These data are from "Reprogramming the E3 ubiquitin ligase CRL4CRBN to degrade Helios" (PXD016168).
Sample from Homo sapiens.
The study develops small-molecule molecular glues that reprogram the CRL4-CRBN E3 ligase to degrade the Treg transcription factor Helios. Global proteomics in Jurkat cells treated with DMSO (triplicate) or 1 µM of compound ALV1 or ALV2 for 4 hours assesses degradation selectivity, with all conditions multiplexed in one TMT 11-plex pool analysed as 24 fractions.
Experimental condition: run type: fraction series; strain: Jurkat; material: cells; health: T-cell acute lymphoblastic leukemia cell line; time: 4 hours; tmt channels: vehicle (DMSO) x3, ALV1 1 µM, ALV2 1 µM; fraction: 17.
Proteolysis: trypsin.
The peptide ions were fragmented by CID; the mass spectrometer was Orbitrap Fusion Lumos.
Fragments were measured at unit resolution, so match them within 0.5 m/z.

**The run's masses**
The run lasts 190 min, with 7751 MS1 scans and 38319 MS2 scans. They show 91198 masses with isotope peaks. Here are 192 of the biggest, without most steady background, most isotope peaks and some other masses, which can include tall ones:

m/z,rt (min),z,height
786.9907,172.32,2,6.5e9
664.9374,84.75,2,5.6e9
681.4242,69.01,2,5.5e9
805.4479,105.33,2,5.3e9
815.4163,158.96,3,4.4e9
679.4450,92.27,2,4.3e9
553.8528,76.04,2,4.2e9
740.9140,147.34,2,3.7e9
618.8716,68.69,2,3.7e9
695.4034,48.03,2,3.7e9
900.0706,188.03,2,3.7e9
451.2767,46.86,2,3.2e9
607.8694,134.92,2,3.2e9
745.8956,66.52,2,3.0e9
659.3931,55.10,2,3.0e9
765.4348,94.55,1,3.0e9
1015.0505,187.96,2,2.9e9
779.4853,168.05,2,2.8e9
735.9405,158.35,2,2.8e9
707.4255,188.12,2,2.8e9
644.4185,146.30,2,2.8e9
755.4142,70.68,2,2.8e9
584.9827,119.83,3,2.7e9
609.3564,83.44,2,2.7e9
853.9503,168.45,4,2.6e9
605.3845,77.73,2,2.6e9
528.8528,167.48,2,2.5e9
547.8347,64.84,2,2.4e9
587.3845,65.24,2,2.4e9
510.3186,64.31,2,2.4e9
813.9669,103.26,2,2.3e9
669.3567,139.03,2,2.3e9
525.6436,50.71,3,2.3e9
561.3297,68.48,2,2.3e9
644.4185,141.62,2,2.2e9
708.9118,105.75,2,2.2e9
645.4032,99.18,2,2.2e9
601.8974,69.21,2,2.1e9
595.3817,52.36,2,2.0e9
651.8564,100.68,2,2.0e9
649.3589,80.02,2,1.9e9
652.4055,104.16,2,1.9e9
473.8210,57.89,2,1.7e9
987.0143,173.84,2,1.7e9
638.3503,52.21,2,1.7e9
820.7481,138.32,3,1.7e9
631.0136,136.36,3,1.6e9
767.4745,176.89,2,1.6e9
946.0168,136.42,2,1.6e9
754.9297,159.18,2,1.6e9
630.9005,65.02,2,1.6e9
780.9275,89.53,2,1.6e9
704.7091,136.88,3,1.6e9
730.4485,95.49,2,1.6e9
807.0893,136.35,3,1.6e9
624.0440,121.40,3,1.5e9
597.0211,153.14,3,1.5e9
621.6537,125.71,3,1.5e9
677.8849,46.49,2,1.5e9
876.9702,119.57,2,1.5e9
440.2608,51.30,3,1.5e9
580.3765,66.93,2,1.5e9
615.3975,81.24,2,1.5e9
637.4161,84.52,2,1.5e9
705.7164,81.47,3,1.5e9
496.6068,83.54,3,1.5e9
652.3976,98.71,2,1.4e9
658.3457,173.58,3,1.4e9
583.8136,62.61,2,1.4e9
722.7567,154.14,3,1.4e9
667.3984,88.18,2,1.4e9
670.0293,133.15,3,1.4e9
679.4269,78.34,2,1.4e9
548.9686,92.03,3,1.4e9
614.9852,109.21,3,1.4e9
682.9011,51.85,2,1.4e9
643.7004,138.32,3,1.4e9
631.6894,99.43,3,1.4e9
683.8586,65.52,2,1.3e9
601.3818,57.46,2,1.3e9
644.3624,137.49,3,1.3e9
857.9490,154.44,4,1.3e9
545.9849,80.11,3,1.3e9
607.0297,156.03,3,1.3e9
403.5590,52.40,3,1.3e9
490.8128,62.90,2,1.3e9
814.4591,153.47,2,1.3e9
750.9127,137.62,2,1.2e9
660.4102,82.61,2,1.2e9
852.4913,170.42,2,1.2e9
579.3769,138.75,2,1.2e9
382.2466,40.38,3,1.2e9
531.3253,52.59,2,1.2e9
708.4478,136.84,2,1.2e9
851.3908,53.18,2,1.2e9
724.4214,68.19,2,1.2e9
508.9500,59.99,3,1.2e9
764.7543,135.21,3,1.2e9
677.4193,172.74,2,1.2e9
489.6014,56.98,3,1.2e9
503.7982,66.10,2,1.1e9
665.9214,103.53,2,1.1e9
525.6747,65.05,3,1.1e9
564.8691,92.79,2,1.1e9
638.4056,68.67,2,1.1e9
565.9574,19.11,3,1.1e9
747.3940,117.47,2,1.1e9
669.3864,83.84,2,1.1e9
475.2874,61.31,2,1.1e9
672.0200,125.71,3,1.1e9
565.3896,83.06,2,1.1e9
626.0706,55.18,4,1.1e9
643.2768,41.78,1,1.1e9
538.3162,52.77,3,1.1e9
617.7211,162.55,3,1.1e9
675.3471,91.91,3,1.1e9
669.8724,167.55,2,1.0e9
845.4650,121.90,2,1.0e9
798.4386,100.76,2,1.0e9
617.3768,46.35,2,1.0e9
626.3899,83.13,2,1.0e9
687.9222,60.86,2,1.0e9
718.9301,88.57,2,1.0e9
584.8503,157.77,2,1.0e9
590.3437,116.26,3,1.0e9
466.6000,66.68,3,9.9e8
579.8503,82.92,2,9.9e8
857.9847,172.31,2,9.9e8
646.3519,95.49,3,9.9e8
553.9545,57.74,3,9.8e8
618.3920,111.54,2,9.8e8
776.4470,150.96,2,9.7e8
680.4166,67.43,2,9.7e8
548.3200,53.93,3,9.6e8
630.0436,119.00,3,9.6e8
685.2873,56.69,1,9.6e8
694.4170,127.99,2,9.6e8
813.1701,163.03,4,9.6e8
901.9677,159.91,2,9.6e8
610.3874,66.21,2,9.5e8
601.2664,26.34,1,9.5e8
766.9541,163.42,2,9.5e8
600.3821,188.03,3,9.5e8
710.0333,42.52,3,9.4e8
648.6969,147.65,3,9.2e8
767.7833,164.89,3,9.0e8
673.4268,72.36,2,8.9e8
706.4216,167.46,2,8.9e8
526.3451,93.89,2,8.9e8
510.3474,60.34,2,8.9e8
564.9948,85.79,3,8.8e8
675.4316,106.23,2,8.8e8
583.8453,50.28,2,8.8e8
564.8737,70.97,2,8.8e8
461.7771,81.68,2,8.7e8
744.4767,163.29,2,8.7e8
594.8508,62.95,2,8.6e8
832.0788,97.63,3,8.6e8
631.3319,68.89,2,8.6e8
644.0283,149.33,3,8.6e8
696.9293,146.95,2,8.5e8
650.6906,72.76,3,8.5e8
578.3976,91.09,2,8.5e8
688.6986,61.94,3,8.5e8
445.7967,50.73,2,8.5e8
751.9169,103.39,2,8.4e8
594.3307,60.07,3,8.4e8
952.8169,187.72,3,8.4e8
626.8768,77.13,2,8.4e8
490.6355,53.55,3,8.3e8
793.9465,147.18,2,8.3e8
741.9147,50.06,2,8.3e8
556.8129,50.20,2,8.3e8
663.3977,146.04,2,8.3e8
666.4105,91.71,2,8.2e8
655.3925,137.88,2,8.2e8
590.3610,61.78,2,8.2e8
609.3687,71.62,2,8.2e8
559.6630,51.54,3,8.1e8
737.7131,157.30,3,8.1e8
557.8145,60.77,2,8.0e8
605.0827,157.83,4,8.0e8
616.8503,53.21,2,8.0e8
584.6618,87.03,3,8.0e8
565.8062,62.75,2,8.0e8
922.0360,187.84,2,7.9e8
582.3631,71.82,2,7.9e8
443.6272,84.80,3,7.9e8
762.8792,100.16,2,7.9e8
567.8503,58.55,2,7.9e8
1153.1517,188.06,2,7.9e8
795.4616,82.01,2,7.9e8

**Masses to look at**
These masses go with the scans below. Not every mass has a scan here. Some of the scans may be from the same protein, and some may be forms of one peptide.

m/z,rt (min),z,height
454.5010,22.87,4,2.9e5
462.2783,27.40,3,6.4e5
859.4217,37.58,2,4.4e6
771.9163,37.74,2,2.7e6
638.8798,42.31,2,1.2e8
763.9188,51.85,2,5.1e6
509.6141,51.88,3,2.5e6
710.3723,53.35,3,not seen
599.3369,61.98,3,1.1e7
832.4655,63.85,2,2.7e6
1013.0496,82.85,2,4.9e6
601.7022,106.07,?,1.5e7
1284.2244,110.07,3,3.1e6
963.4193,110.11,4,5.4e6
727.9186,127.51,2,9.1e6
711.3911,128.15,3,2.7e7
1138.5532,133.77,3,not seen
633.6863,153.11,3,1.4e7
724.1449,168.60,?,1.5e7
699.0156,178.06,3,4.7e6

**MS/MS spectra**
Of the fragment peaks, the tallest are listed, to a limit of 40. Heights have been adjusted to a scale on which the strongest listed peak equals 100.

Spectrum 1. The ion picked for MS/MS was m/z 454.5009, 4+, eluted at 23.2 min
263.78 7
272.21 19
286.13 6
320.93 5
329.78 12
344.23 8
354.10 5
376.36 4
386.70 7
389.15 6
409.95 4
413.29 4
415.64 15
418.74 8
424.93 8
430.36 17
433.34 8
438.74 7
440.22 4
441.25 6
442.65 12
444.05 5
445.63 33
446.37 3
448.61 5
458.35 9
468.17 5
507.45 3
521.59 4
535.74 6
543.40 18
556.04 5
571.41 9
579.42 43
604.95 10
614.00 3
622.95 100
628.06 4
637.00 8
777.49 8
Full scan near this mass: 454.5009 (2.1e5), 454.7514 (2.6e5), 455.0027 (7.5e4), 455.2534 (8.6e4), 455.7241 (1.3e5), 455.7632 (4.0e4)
Rank 1: (+229.16)-NNISSGHVPHGPLTR
Est. probability: 0.99
Assigned peaks:
263.78 7 unknown
272.21 19 y5++
286.13 6 unknown
320.93 5 unknown
329.78 12 b4++
344.23 8 b1
354.10 5 unknown
376.36 4 unknown
386.70 7 unknown
389.15 6 unknown
409.95 4 unknown
413.29 4 unknown
415.64 15 y12+++
418.74 8 unknown
424.93 8 b10+++
430.36 17 a2
433.34 8 unknown
438.74 7 y8++
440.22 4 unknown
441.25 6 b2-NH3
442.65 12 unknown
444.05 5 unknown
445.63 33 unknown
446.37 3 unknown
448.61 5 unknown
458.35 9 b2
468.17 5 unknown
507.45 3 y9++
521.59 4 unknown
535.74 6 unknown
543.40 18 y5
556.04 5 unknown
571.41 9 b3
579.42 43 y11++
604.95 10 unknown
614.00 3 unknown
622.95 100 y12++
628.06 4 unknown
637.00 8 b10++
777.49 8 y7

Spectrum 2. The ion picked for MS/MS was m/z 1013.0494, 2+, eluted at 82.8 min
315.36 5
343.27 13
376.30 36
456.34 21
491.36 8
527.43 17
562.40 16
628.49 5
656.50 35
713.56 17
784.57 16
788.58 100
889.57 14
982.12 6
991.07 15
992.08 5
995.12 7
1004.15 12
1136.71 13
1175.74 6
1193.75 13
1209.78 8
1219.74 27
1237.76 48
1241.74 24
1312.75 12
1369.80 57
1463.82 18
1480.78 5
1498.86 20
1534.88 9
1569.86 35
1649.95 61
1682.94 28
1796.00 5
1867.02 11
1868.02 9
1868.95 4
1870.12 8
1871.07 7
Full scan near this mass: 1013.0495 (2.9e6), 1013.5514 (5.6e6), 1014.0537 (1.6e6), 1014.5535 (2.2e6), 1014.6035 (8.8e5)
Rank 1: (+229.16)-IIAEGAN(-17.03)GPTTPEADK(+229.16)
Est. probability: 0.70
Assigned peaks:
315.36 5 a1
343.27 13 b1
376.30 36 y1
456.34 21 b2
491.36 8 y2
527.43 17 b3
562.40 16 y3
628.49 5 a4
656.50 35 b4
713.56 17 b5
784.57 16 b6
788.58 100 y5
889.57 14 y6
982.12 6 unknown
991.07 15 unknown
992.08 5 unknown
995.12 7 unknown
1004.15 12 parent-H2O++
1136.71 13 b10
1175.74 6 unknown
1193.75 13 unknown
1209.78 8 a11
1219.74 27 b11-H2O
1237.76 48 b11
1241.74 24 y10
1312.75 12 y11
1369.80 57 y12
1463.82 18 b13
1480.78 5 y13-H2O
1498.86 20 y13
1534.88 9 b14
1569.86 35 y14
1649.95 61 b15
1682.94 28 y15
1796.00 5 unknown
1867.02 11 unknown
1868.02 9 unknown
1868.95 4 unknown
1870.12 8 unknown
1871.07 7 unknown

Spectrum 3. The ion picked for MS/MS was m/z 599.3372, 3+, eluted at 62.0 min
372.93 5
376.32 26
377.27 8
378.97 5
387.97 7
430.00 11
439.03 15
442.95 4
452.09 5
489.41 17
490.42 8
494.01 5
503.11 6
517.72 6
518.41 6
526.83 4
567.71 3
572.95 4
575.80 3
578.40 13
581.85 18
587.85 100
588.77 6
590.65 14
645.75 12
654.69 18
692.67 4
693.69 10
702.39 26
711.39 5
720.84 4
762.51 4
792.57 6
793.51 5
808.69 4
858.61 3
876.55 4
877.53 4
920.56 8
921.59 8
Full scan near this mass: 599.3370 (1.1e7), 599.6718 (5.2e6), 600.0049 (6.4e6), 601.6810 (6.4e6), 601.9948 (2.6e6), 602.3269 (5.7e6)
Rank 1: (+229.16)-FVQSTQNN(+0.98)GTLK(+229.16)
Est. probability: 0.90
Assigned peaks:
372.93 5 unknown
376.32 26 y1
377.27 8 unknown
378.97 5 unknown
387.97 7 unknown
430.00 11 y6-H2O++
439.03 15 y6++
442.95 4 unknown
452.09 5 unknown
489.41 17 y2
490.42 8 unknown
494.01 5 unknown
503.11 6 unknown
517.72 6 unknown
518.41 6 unknown
526.83 4 unknown
567.71 3 unknown
572.95 4 unknown
575.80 3 unknown
578.40 13 unknown
581.85 18 unknown
587.85 100 y9-H2O++
588.77 6 unknown
590.65 14 y3
645.75 12 unknown
654.69 18 b10++
692.67 4 unknown
693.69 10 unknown
702.39 26 unknown
711.39 5 unknown
720.84 4 unknown
762.51 4 y5
792.57 6 b5
793.51 5 unknown
808.69 4 unknown
858.61 3 unknown
876.55 4 y6
877.53 4 unknown
920.56 8 b6
921.59 8 unknown

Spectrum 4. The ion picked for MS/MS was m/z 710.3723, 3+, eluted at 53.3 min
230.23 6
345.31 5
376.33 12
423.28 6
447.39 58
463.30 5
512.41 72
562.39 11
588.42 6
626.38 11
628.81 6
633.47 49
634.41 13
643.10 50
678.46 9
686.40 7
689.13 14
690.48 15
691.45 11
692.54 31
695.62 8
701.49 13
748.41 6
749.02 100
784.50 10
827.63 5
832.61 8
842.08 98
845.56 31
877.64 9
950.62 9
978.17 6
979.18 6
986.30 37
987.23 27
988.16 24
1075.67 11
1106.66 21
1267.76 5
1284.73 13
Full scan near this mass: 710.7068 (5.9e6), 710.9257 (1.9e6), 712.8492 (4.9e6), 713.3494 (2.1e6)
Rank 1: (+229.16)-GTVRPAN(-17.03)DFNPDADAK(+229.16)
Est. probability: 0.35
Assigned peaks:
230.23 6 unknown
345.31 5 unknown
376.33 12 y1
423.28 6 y6++
447.39 58 y2
463.30 5 unknown
512.41 72 b8++
562.39 11 y3
588.42 6 unknown
626.38 11 b4-NH3
628.81 6 unknown
633.47 49 y4
634.41 13 y4 iso1
643.10 50 b10++
678.46 9 unknown
686.40 7 y11-H2O++
689.13 14 unknown
690.48 15 unknown
691.45 11 unknown
692.54 31 unknown
695.62 8 y11++
701.49 13 unknown
748.41 6 y5
749.02 100 b12++
784.50 10 b13++
827.63 5 y6-H2O
832.61 8 unknown
842.08 98 b14++
845.56 31 y6
877.64 9 b15++
950.62 9 unknown
978.17 6 unknown
979.18 6 unknown
986.30 37 unknown
987.23 27 unknown
988.16 24 unknown
1075.67 11 unknown
1106.66 21 y8
1267.76 5 b10-NH3
1284.73 13 b10

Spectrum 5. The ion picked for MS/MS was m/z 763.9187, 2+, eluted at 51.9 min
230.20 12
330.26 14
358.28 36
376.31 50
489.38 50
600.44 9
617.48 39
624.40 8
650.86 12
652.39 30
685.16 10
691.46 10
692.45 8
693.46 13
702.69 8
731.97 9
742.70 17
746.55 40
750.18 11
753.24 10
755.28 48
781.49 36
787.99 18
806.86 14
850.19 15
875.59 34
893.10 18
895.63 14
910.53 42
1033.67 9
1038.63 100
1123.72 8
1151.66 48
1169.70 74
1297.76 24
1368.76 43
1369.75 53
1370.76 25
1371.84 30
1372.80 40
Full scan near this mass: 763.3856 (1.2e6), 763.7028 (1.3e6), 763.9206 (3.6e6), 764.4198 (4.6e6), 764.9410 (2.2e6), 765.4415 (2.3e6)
Rank 1: (+229.16)-QMYEEQIK(+229.16)
Est. probability: 0.99
Assigned peaks:
230.20 12 unknown
330.26 14 a1
358.28 36 b1
376.31 50 y1
489.38 50 b2 or y2
600.44 9 y3-NH3
617.48 39 y3
624.40 8 a3
650.86 12 unknown
652.39 30 b3
685.16 10 unknown
691.46 10 unknown
692.45 8 unknown
693.46 13 unknown
702.69 8 unknown
731.97 9 unknown
742.70 17 unknown
746.55 40 y4
750.18 11 unknown
753.24 10 unknown
755.28 48 parent-H2O++
781.49 36 b4
787.99 18 unknown
806.86 14 unknown
850.19 15 unknown
875.59 34 y5
893.10 18 unknown
895.63 14 unknown
910.53 42 b5
1033.67 9 unknown
1038.63 100 y6
1123.72 8 a7
1151.66 48 b7
1169.70 74 y7
1297.76 24 unknown
1368.76 43 unknown
1369.75 53 unknown
1370.76 25 unknown
1371.84 30 unknown
1372.80 40 unknown

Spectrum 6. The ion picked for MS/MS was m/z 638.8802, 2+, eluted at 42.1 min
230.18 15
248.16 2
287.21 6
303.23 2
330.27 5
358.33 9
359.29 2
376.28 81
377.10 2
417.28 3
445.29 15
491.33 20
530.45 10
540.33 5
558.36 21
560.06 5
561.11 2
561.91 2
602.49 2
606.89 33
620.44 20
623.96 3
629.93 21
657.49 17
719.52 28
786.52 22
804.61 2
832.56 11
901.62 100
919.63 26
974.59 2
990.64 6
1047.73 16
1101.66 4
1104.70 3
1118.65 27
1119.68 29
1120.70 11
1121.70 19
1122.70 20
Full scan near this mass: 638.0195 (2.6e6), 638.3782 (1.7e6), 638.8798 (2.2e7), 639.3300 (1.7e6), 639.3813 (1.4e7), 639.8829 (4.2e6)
Rank 1: (+229.16)-GASIVEDK(+229.16)
Est. probability: 0.99
Assigned peaks:
230.18 15 unknown
248.16 2 unknown
287.21 6 b1
303.23 2 unknown
330.27 5 a2
358.33 9 b2
359.29 2 unknown
376.28 81 y1
377.10 2 y1 iso1
417.28 3 unknown
445.29 15 b3
491.33 20 y2
530.45 10 a4
540.33 5 b4-H2O
558.36 21 b4
560.06 5 unknown
561.11 2 unknown
561.91 2 unknown
602.49 2 unknown
606.89 33 unknown
620.44 20 y3
623.96 3 unknown
629.93 21 parent-H2O++
657.49 17 b5
719.52 28 y4
786.52 22 b6
804.61 2 unknown
832.56 11 y5
901.62 100 b7
919.63 26 y6
974.59 2 unknown
990.64 6 y7
1047.73 16 unknown
1101.66 4 unknown
1104.70 3 unknown
1118.65 27 unknown
1119.68 29 unknown
1120.70 11 unknown
1121.70 19 unknown
1122.70 20 unknown

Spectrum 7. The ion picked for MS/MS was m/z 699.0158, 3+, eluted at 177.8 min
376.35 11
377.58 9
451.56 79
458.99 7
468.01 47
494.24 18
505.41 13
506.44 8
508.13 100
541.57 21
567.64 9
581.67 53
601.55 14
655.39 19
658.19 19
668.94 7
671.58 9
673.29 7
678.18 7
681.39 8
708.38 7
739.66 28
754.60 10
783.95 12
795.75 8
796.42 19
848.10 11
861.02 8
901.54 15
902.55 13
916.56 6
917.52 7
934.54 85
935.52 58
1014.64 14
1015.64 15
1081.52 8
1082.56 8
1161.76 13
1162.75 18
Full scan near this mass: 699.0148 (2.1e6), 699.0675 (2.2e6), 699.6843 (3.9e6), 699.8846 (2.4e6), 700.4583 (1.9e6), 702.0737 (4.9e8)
Rank 1: (+229.16)-WPQIM(+15.99)IFPEGTC(+57.02)TNR
Est. probability: 0.90
Assigned peaks:
376.35 11 unknown
377.58 9 unknown
451.56 79 b5++
458.99 7 y8-H2O++
468.01 47 y8++
494.24 18 unknown
505.41 13 unknown
506.44 8 unknown
508.13 100 b6++
541.57 21 y9++
567.64 9 unknown
581.67 53 b7++
601.55 14 unknown
655.39 19 unknown
658.19 19 unknown
668.94 7 unknown
671.58 9 y11++
673.29 7 unknown
678.18 7 unknown
681.39 8 unknown
708.38 7 y6
739.66 28 unknown
754.60 10 b4
783.95 12 unknown
795.75 8 unknown
796.42 19 unknown
848.10 11 unknown
861.02 8 unknown
901.54 15 b5
902.55 13 unknown
916.56 6 y8-H2O
917.52 7 y8-NH3
934.54 85 y8
935.52 58 y8 iso1
1014.64 14 b6
1015.64 15 unknown
1081.52 8 y9
1082.56 8 unknown
1161.76 13 b7
1162.75 18 unknown

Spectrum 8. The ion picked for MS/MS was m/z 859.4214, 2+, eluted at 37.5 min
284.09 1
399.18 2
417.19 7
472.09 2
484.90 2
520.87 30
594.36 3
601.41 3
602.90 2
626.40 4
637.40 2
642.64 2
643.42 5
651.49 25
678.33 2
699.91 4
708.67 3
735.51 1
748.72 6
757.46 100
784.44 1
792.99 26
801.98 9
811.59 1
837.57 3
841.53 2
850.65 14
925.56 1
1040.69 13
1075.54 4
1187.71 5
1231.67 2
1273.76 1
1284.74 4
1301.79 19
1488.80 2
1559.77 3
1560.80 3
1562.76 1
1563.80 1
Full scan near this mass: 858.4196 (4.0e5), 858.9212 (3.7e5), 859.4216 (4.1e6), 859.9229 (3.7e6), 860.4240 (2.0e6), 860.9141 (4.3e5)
Rank 1: (+229.16)-GTVRPANDFNPDAD
Est. probability: 0.99
Assigned peaks:
284.09 1 unknown
399.18 2 y4-H2O
417.19 7 y4
472.09 2 unknown
484.90 2 unknown
520.87 30 b8++
594.36 3 b9++
601.41 3 unknown
602.90 2 unknown
626.40 4 b4-NH3
637.40 2 unknown
642.64 2 unknown
643.42 5 b4
651.49 25 b10++
678.33 2 y6
699.91 4 b11++
708.67 3 unknown
735.51 1 unknown
748.72 6 unknown
757.46 100 b12++
784.44 1 unknown
792.99 26 b13++
801.98 9 unknown
811.59 1 b6
837.57 3 unknown
841.53 2 unknown
850.65 14 parent-H2O++
925.56 1 b7
1040.69 13 b8
1075.54 4 y10
1187.71 5 b9
1231.67 2 unknown
1273.76 1 unknown
1284.74 4 b10-NH3
1301.79 19 b10
1488.80 2 unknown
1559.77 3 unknown
1560.80 3 unknown
1562.76 1 unknown
1563.80 1 unknown

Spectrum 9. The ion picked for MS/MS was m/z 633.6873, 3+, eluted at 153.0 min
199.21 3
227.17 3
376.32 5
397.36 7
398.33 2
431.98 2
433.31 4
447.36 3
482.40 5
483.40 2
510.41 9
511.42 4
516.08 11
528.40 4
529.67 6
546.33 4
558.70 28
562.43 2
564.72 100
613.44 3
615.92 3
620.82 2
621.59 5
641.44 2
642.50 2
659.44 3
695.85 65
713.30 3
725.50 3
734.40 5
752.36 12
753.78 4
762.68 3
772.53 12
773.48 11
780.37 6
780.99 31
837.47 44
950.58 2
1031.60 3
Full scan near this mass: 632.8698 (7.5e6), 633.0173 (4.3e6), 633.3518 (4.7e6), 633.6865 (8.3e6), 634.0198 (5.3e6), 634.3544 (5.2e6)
Rank 1: LILGLMMPPAHYDAK(+229.16)
Est. probability: 0.99
Assigned peaks:
199.21 3 unknown
227.17 3 b2
376.32 5 y1
397.36 7 b4
398.33 2 b4 iso1
431.98 2 y5++
433.31 4 unknown
447.36 3 y2
482.40 5 a5
483.40 2 unknown
510.41 9 b5
511.42 4 b5 iso1
516.08 11 y7++
528.40 4 unknown
529.67 6 unknown
546.33 4 unknown
558.70 28 y13+++
562.43 2 y3
564.72 100 y8++
613.44 3 a6
615.92 3 unknown
620.82 2 unknown
621.59 5 unknown
641.44 2 b6
642.50 2 unknown
659.44 3 unknown
695.85 65 unknown
713.30 3 unknown
725.50 3 y4
734.40 5 unknown
752.36 12 y11++
753.78 4 unknown
762.68 3 b14++
772.53 12 b7
773.48 11 unknown
780.37 6 y12++
780.99 31 unknown
837.47 44 unknown
950.58 2 unknown
1031.60 3 unknown

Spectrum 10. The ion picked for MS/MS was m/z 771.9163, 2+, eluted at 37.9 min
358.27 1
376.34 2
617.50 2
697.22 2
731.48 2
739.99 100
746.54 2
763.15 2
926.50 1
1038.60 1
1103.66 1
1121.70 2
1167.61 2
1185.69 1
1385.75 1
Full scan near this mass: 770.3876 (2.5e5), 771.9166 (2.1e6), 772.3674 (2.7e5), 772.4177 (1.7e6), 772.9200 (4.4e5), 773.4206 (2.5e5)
Compared with scan 5, the neutral mass is about 16.00 Da heavier. Recurring here: scan 5's y1, y3 and y4. Shifted by that mass: scan 5's b5 to 926.50, y7 to 1185.69.
Rank 1: (+229.16)-QM(+15.99)YEEQIK(+229.16)
Est. probability: 0.90
Assigned peaks:
358.27 1 unknown
376.34 2 y1
617.50 2 y3
697.22 2 unknown
731.48 2 unknown
739.99 100 unknown
746.54 2 y4
763.15 2 parent-H2O++
926.50 1 b5
1038.60 1 unknown
1103.66 1 unknown
1121.70 2 unknown
1167.61 2 unknown
1185.69 1 y7
1385.75 1 unknown

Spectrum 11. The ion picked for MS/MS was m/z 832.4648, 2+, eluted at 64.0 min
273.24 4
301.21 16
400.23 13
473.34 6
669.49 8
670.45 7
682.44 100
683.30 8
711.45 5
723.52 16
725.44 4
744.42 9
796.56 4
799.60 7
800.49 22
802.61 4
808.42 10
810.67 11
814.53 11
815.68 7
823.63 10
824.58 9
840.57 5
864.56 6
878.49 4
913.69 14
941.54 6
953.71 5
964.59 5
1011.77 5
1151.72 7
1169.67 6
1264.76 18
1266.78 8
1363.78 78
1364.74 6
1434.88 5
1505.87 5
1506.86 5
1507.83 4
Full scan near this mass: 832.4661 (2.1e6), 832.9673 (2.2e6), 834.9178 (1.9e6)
Rank 1: (+229.16)-APPSEETPLIPQR
Est. probability: 0.99
Assigned peaks:
273.24 4 a1
301.21 16 b1
400.23 13 y3
473.34 6 unknown
669.49 8 unknown
670.45 7 unknown
682.44 100 y12++
683.30 8 unknown
711.45 5 b5
723.52 16 y6
725.44 4 unknown
744.42 9 unknown
796.56 4 unknown
799.60 7 unknown
800.49 22 unknown
802.61 4 unknown
808.42 10 unknown
810.67 11 unknown
814.53 11 unknown
815.68 7 unknown
823.63 10 parent-H2O++
824.58 9 y7
840.57 5 b6
864.56 6 unknown
878.49 4 unknown
913.69 14 unknown
941.54 6 b7
953.71 5 y8
964.59 5 unknown
1011.77 5 unknown
1151.72 7 b9
1169.67 6 y10
1264.76 18 b10
1266.78 8 y11
1363.78 78 y12
1364.74 6 y12 iso1
1434.88 5 unknown
1505.87 5 unknown
1506.86 5 unknown
1507.83 4 unknown

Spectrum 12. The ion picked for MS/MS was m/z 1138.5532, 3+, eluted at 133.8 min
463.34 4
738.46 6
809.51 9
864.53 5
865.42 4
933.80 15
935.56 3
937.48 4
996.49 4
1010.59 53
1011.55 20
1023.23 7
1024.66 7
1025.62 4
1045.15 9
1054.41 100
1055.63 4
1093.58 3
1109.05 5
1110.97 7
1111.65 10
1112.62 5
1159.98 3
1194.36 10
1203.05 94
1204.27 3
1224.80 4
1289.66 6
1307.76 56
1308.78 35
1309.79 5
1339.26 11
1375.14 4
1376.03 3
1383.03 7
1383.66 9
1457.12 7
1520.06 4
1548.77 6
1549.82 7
Rank 1: (+229.16)-TSTYDNVPSLPGSPGEEASALSSQAC(+57.02)DSK(+229.16)
Est. probability: 0.90
Assigned peaks:
463.34 4 y2
738.46 6 y4
809.51 9 y5
864.53 5 unknown
865.42 4 unknown
933.80 15 y16++
935.56 3 unknown
937.48 4 y6
996.49 4 unknown
1010.59 53 b7
1011.55 20 b7 iso1
1023.23 7 unknown
1024.66 7 y7
1025.62 4 y7 iso1
1045.15 9 y19-H2O++
1054.41 100 y19++
1055.63 4 unknown
1093.58 3 y8-H2O
1109.05 5 unknown
1110.97 7 unknown
1111.65 10 y8
1112.62 5 y8 iso1
1159.98 3 unknown
1194.36 10 y22-NH3++
1203.05 94 y22++
1204.27 3 unknown
1224.80 4 y9
1289.66 6 b10-H2O
1307.76 56 b10
1308.78 35 b10 iso1
1309.79 5 unknown
1339.26 11 unknown
1375.14 4 unknown
1376.03 3 unknown
1383.03 7 unknown
1383.66 9 unknown
1457.12 7 unknown
1520.06 4 b28++
1548.77 6 b13
1549.82 7 b13 iso1

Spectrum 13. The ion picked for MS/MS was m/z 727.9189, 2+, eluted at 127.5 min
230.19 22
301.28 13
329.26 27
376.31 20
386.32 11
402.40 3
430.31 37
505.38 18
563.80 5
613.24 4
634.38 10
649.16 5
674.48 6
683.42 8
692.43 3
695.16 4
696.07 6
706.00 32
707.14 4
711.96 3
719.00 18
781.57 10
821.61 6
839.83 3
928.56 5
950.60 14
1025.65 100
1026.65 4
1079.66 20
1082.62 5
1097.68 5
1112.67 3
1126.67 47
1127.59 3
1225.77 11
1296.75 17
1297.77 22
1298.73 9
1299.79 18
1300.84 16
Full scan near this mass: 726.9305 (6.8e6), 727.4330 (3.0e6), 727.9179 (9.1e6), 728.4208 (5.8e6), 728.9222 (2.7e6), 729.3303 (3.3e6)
Rank 1: (+229.16)-VTPFFEEK(+229.16)
Est. probability: 0.99
Assigned peaks:
230.19 22 unknown
301.28 13 a1
329.26 27 b1
376.31 20 y1
386.32 11 unknown
402.40 3 a2
430.31 37 b2
505.38 18 y2
563.80 5 y7++
613.24 4 unknown
634.38 10 y3
649.16 5 unknown
674.48 6 b4
683.42 8 unknown
692.43 3 unknown
695.16 4 unknown
696.07 6 unknown
706.00 32 unknown
707.14 4 unknown
711.96 3 unknown
719.00 18 parent-H2O++
781.57 10 y4
821.61 6 b5
839.83 3 unknown
928.56 5 y5
950.60 14 b6
1025.65 100 y6
1026.65 4 y6 iso1
1079.66 20 b7
1082.62 5 unknown
1097.68 5 unknown
1112.67 3 unknown
1126.67 47 y7
1127.59 3 y7 iso1
1225.77 11 unknown
1296.75 17 unknown
1297.77 22 unknown
1298.73 9 unknown
1299.79 18 unknown
1300.84 16 unknown

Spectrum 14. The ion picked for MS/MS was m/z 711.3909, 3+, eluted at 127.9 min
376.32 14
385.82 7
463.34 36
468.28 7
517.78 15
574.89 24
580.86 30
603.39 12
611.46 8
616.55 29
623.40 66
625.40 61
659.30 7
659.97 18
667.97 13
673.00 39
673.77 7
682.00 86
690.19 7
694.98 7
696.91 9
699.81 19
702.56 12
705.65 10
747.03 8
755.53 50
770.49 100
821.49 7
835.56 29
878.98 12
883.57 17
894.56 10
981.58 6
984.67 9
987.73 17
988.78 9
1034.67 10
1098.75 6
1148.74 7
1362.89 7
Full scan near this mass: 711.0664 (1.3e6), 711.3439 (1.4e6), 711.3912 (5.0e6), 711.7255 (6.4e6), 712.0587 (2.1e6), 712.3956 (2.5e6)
Rank 1: (+229.16)-RFETTAVNTLFC(+57.02)SK(+229.16)
Est. probability: 0.99
Assigned peaks:
376.32 14 y1
385.82 7 y4++
463.34 36 y2
468.28 7 b6++
517.78 15 b7++
574.89 24 b8++
580.86 30 unknown
603.39 12 unknown
611.46 8 unknown
616.55 29 b9-H2O++
623.40 66 y3
625.40 61 b9++
659.30 7 unknown
659.97 18 unknown
667.97 13 unknown
673.00 39 b10-H2O++
673.77 7 unknown
682.00 86 b10++
690.19 7 unknown
694.98 7 unknown
696.91 9 unknown
699.81 19 unknown
702.56 12 unknown
705.65 10 parent-H2O+++
747.03 8 unknown
755.53 50 b11++
770.49 100 y4
821.49 7 unknown
835.56 29 b12++
878.98 12 b13++
883.57 17 y5
894.56 10 unknown
981.58 6 unknown
984.67 9 y6
987.73 17 unknown
988.78 9 unknown
1034.67 10 b7
1098.75 6 y7
1148.74 7 b8
1362.89 7 b10

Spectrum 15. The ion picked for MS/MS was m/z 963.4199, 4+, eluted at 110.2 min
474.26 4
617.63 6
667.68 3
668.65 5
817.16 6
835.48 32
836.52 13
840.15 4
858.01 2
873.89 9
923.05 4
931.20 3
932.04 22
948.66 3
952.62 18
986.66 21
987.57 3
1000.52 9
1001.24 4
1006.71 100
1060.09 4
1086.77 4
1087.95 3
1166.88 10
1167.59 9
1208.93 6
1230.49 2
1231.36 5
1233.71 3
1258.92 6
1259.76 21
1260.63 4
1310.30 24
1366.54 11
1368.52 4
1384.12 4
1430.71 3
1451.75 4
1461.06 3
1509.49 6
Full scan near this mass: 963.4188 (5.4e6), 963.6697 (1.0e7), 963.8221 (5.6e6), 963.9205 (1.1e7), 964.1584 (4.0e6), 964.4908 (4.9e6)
Rank 1: (+229.16)-AIC(+57.02)TC(+57.02)PPGFTGGAC(+57.02)DQDVDEC(+57.02)SIGANPC(+57.02)EHLGR
Est. probability: 0.90
Assigned peaks:
474.26 4 unknown
617.63 6 unknown
667.68 3 unknown
668.65 5 unknown
817.16 6 unknown
835.48 32 b5
836.52 13 b5 iso1
840.15 4 unknown
858.01 2 y15++
873.89 9 unknown
923.05 4 unknown
931.20 3 unknown
932.04 22 unknown
948.66 3 unknown
952.62 18 unknown
986.66 21 unknown
987.57 3 unknown
1000.52 9 y28-NH3+++ or y28-H2O+++
1001.24 4 unknown
1006.71 100 unknown
1060.09 4 unknown
1086.77 4 unknown
1087.95 3 unknown
1166.88 10 y20++
1167.59 9 unknown
1208.93 6 unknown
1230.49 2 y22++
1231.36 5 unknown
1233.71 3 unknown
1258.92 6 y23++
1259.76 21 unknown
1260.63 4 unknown
1310.30 24 y12
1366.54 11 unknown
1368.52 4 unknown
1384.12 4 unknown
1430.71 3 b12-H2O
1451.75 4 unknown
1461.06 3 unknown
1509.49 6 unknown

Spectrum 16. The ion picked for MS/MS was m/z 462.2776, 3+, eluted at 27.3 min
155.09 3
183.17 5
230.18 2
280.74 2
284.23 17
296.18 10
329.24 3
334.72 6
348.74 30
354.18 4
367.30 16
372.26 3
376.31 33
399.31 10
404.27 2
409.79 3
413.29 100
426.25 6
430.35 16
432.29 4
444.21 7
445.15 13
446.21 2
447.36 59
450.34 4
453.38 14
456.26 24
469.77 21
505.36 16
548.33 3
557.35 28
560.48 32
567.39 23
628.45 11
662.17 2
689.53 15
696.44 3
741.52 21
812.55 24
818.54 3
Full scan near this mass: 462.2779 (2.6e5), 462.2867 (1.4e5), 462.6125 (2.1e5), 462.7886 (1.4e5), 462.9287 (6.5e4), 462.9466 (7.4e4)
Rank 1: (+229.16)-TVHEELAK(+229.16)
Est. probability: 0.85
Assigned peaks:
155.09 3 unknown
183.17 5 unknown
230.18 2 unknown
280.74 2 y3++
284.23 17 b3++
296.18 10 unknown
329.24 3 unknown
334.72 6 unknown
348.74 30 b4++
354.18 4 unknown
367.30 16 unknown
372.26 3 unknown
376.31 33 y1
399.31 10 unknown
404.27 2 b5-H2O++
409.79 3 y5++
413.29 100 b5++
426.25 6 unknown
430.35 16 b2
432.29 4 unknown
444.21 7 unknown
445.15 13 unknown
446.21 2 unknown
447.36 59 y2
450.34 4 unknown
453.38 14 unknown
456.26 24 unknown
469.77 21 unknown
505.36 16 b7++
548.33 3 unknown
557.35 28 unknown
560.48 32 y3
567.39 23 b3
628.45 11 unknown
662.17 2 unknown
689.53 15 y4
696.44 3 b4
741.52 21 unknown
812.55 24 unknown
818.54 3 y5

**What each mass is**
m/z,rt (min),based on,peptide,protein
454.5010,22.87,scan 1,(+229.16)-NNISSGHVPHGPLTR,STAU1
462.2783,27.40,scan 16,(+229.16)-TVHEELAK(+229.16),DOCK10
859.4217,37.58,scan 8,(+229.16)-GTVRPANDFNPDAD,ANXA6
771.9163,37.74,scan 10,(+229.16)-QM(+15.99)YEEQIK(+229.16),ARHGAP25
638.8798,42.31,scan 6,(+229.16)-GASIVEDK(+229.16),GLUD1 (or a close relative)
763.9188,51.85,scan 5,(+229.16)-QMYEEQIK(+229.16),ARHGAP25
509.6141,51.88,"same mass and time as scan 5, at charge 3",(+229.16)-QMYEEQIK(+229.16),ARHGAP25
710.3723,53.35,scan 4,(+229.16)-GTVRPAN(-17.03)DFNPDADAK(+229.16) (only a guess),"ANXA6, if the peptide is right"
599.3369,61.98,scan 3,(+229.16)-FVQSTQNN(+0.98)GTLK(+229.16),DOCK10
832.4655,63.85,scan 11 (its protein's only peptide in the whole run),(+229.16)-APPSEETPLIPQR,JAK3 (rests on one peptide)
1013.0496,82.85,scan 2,(+229.16)-IIAEGAN(-17.03)GPTTPEADK(+229.16) (uncertain),"GLUD1 (or a close relative), if the peptide is right"
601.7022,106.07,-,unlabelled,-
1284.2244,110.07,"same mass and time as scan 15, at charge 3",(+229.16)-AIC(+57.02)TC(+57.02)PPGFTGGAC(+57.02)DQDVDEC(+57.02)SIGANPC(+57.02)EHLGR,NOTCH3
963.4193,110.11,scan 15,(+229.16)-AIC(+57.02)TC(+57.02)PPGFTGGAC(+57.02)DQDVDEC(+57.02)SIGANPC(+57.02)EHLGR,NOTCH3
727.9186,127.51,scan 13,(+229.16)-VTPFFEEK(+229.16),DOCK10
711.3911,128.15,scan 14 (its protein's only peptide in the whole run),(+229.16)-RFETTAVNTLFC(+57.02)SK(+229.16),THAP12 (rests on one peptide)
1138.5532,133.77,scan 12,(+229.16)-TSTYDNVPSLPGSPGEEASALSSQAC(+57.02)DSK(+229.16),ARHGAP25
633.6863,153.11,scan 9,LILGLMMPPAHYDAK(+229.16),ANXA6
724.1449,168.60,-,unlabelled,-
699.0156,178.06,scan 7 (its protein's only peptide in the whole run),(+229.16)-WPQIM(+15.99)IFPEGTC(+57.02)TNR,LPCAT1 (rests on one peptide)

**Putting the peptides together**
- Scans 3, 13 and 16: 3 peptides of Dedicator of cytokinesis protein 10 (DOCK10, Q96BY6). These scans cover residues 962-969, 1397-1408 and 1952-1959 of its 2186 residues.
- Scans 5, 10 and 12: 2 peptides of Rho GTPase-activating protein 25 (ARHGAP25, P42331). These scans cover residues 499-527 and 569-576 of its 645 residues.
- Scans 8 and 9: 2 peptides of Annexin A6 (ANXA6, P08133). These scans cover residues 355-368 and 428-442 of its 673 residues. Scan 4 may belong here too.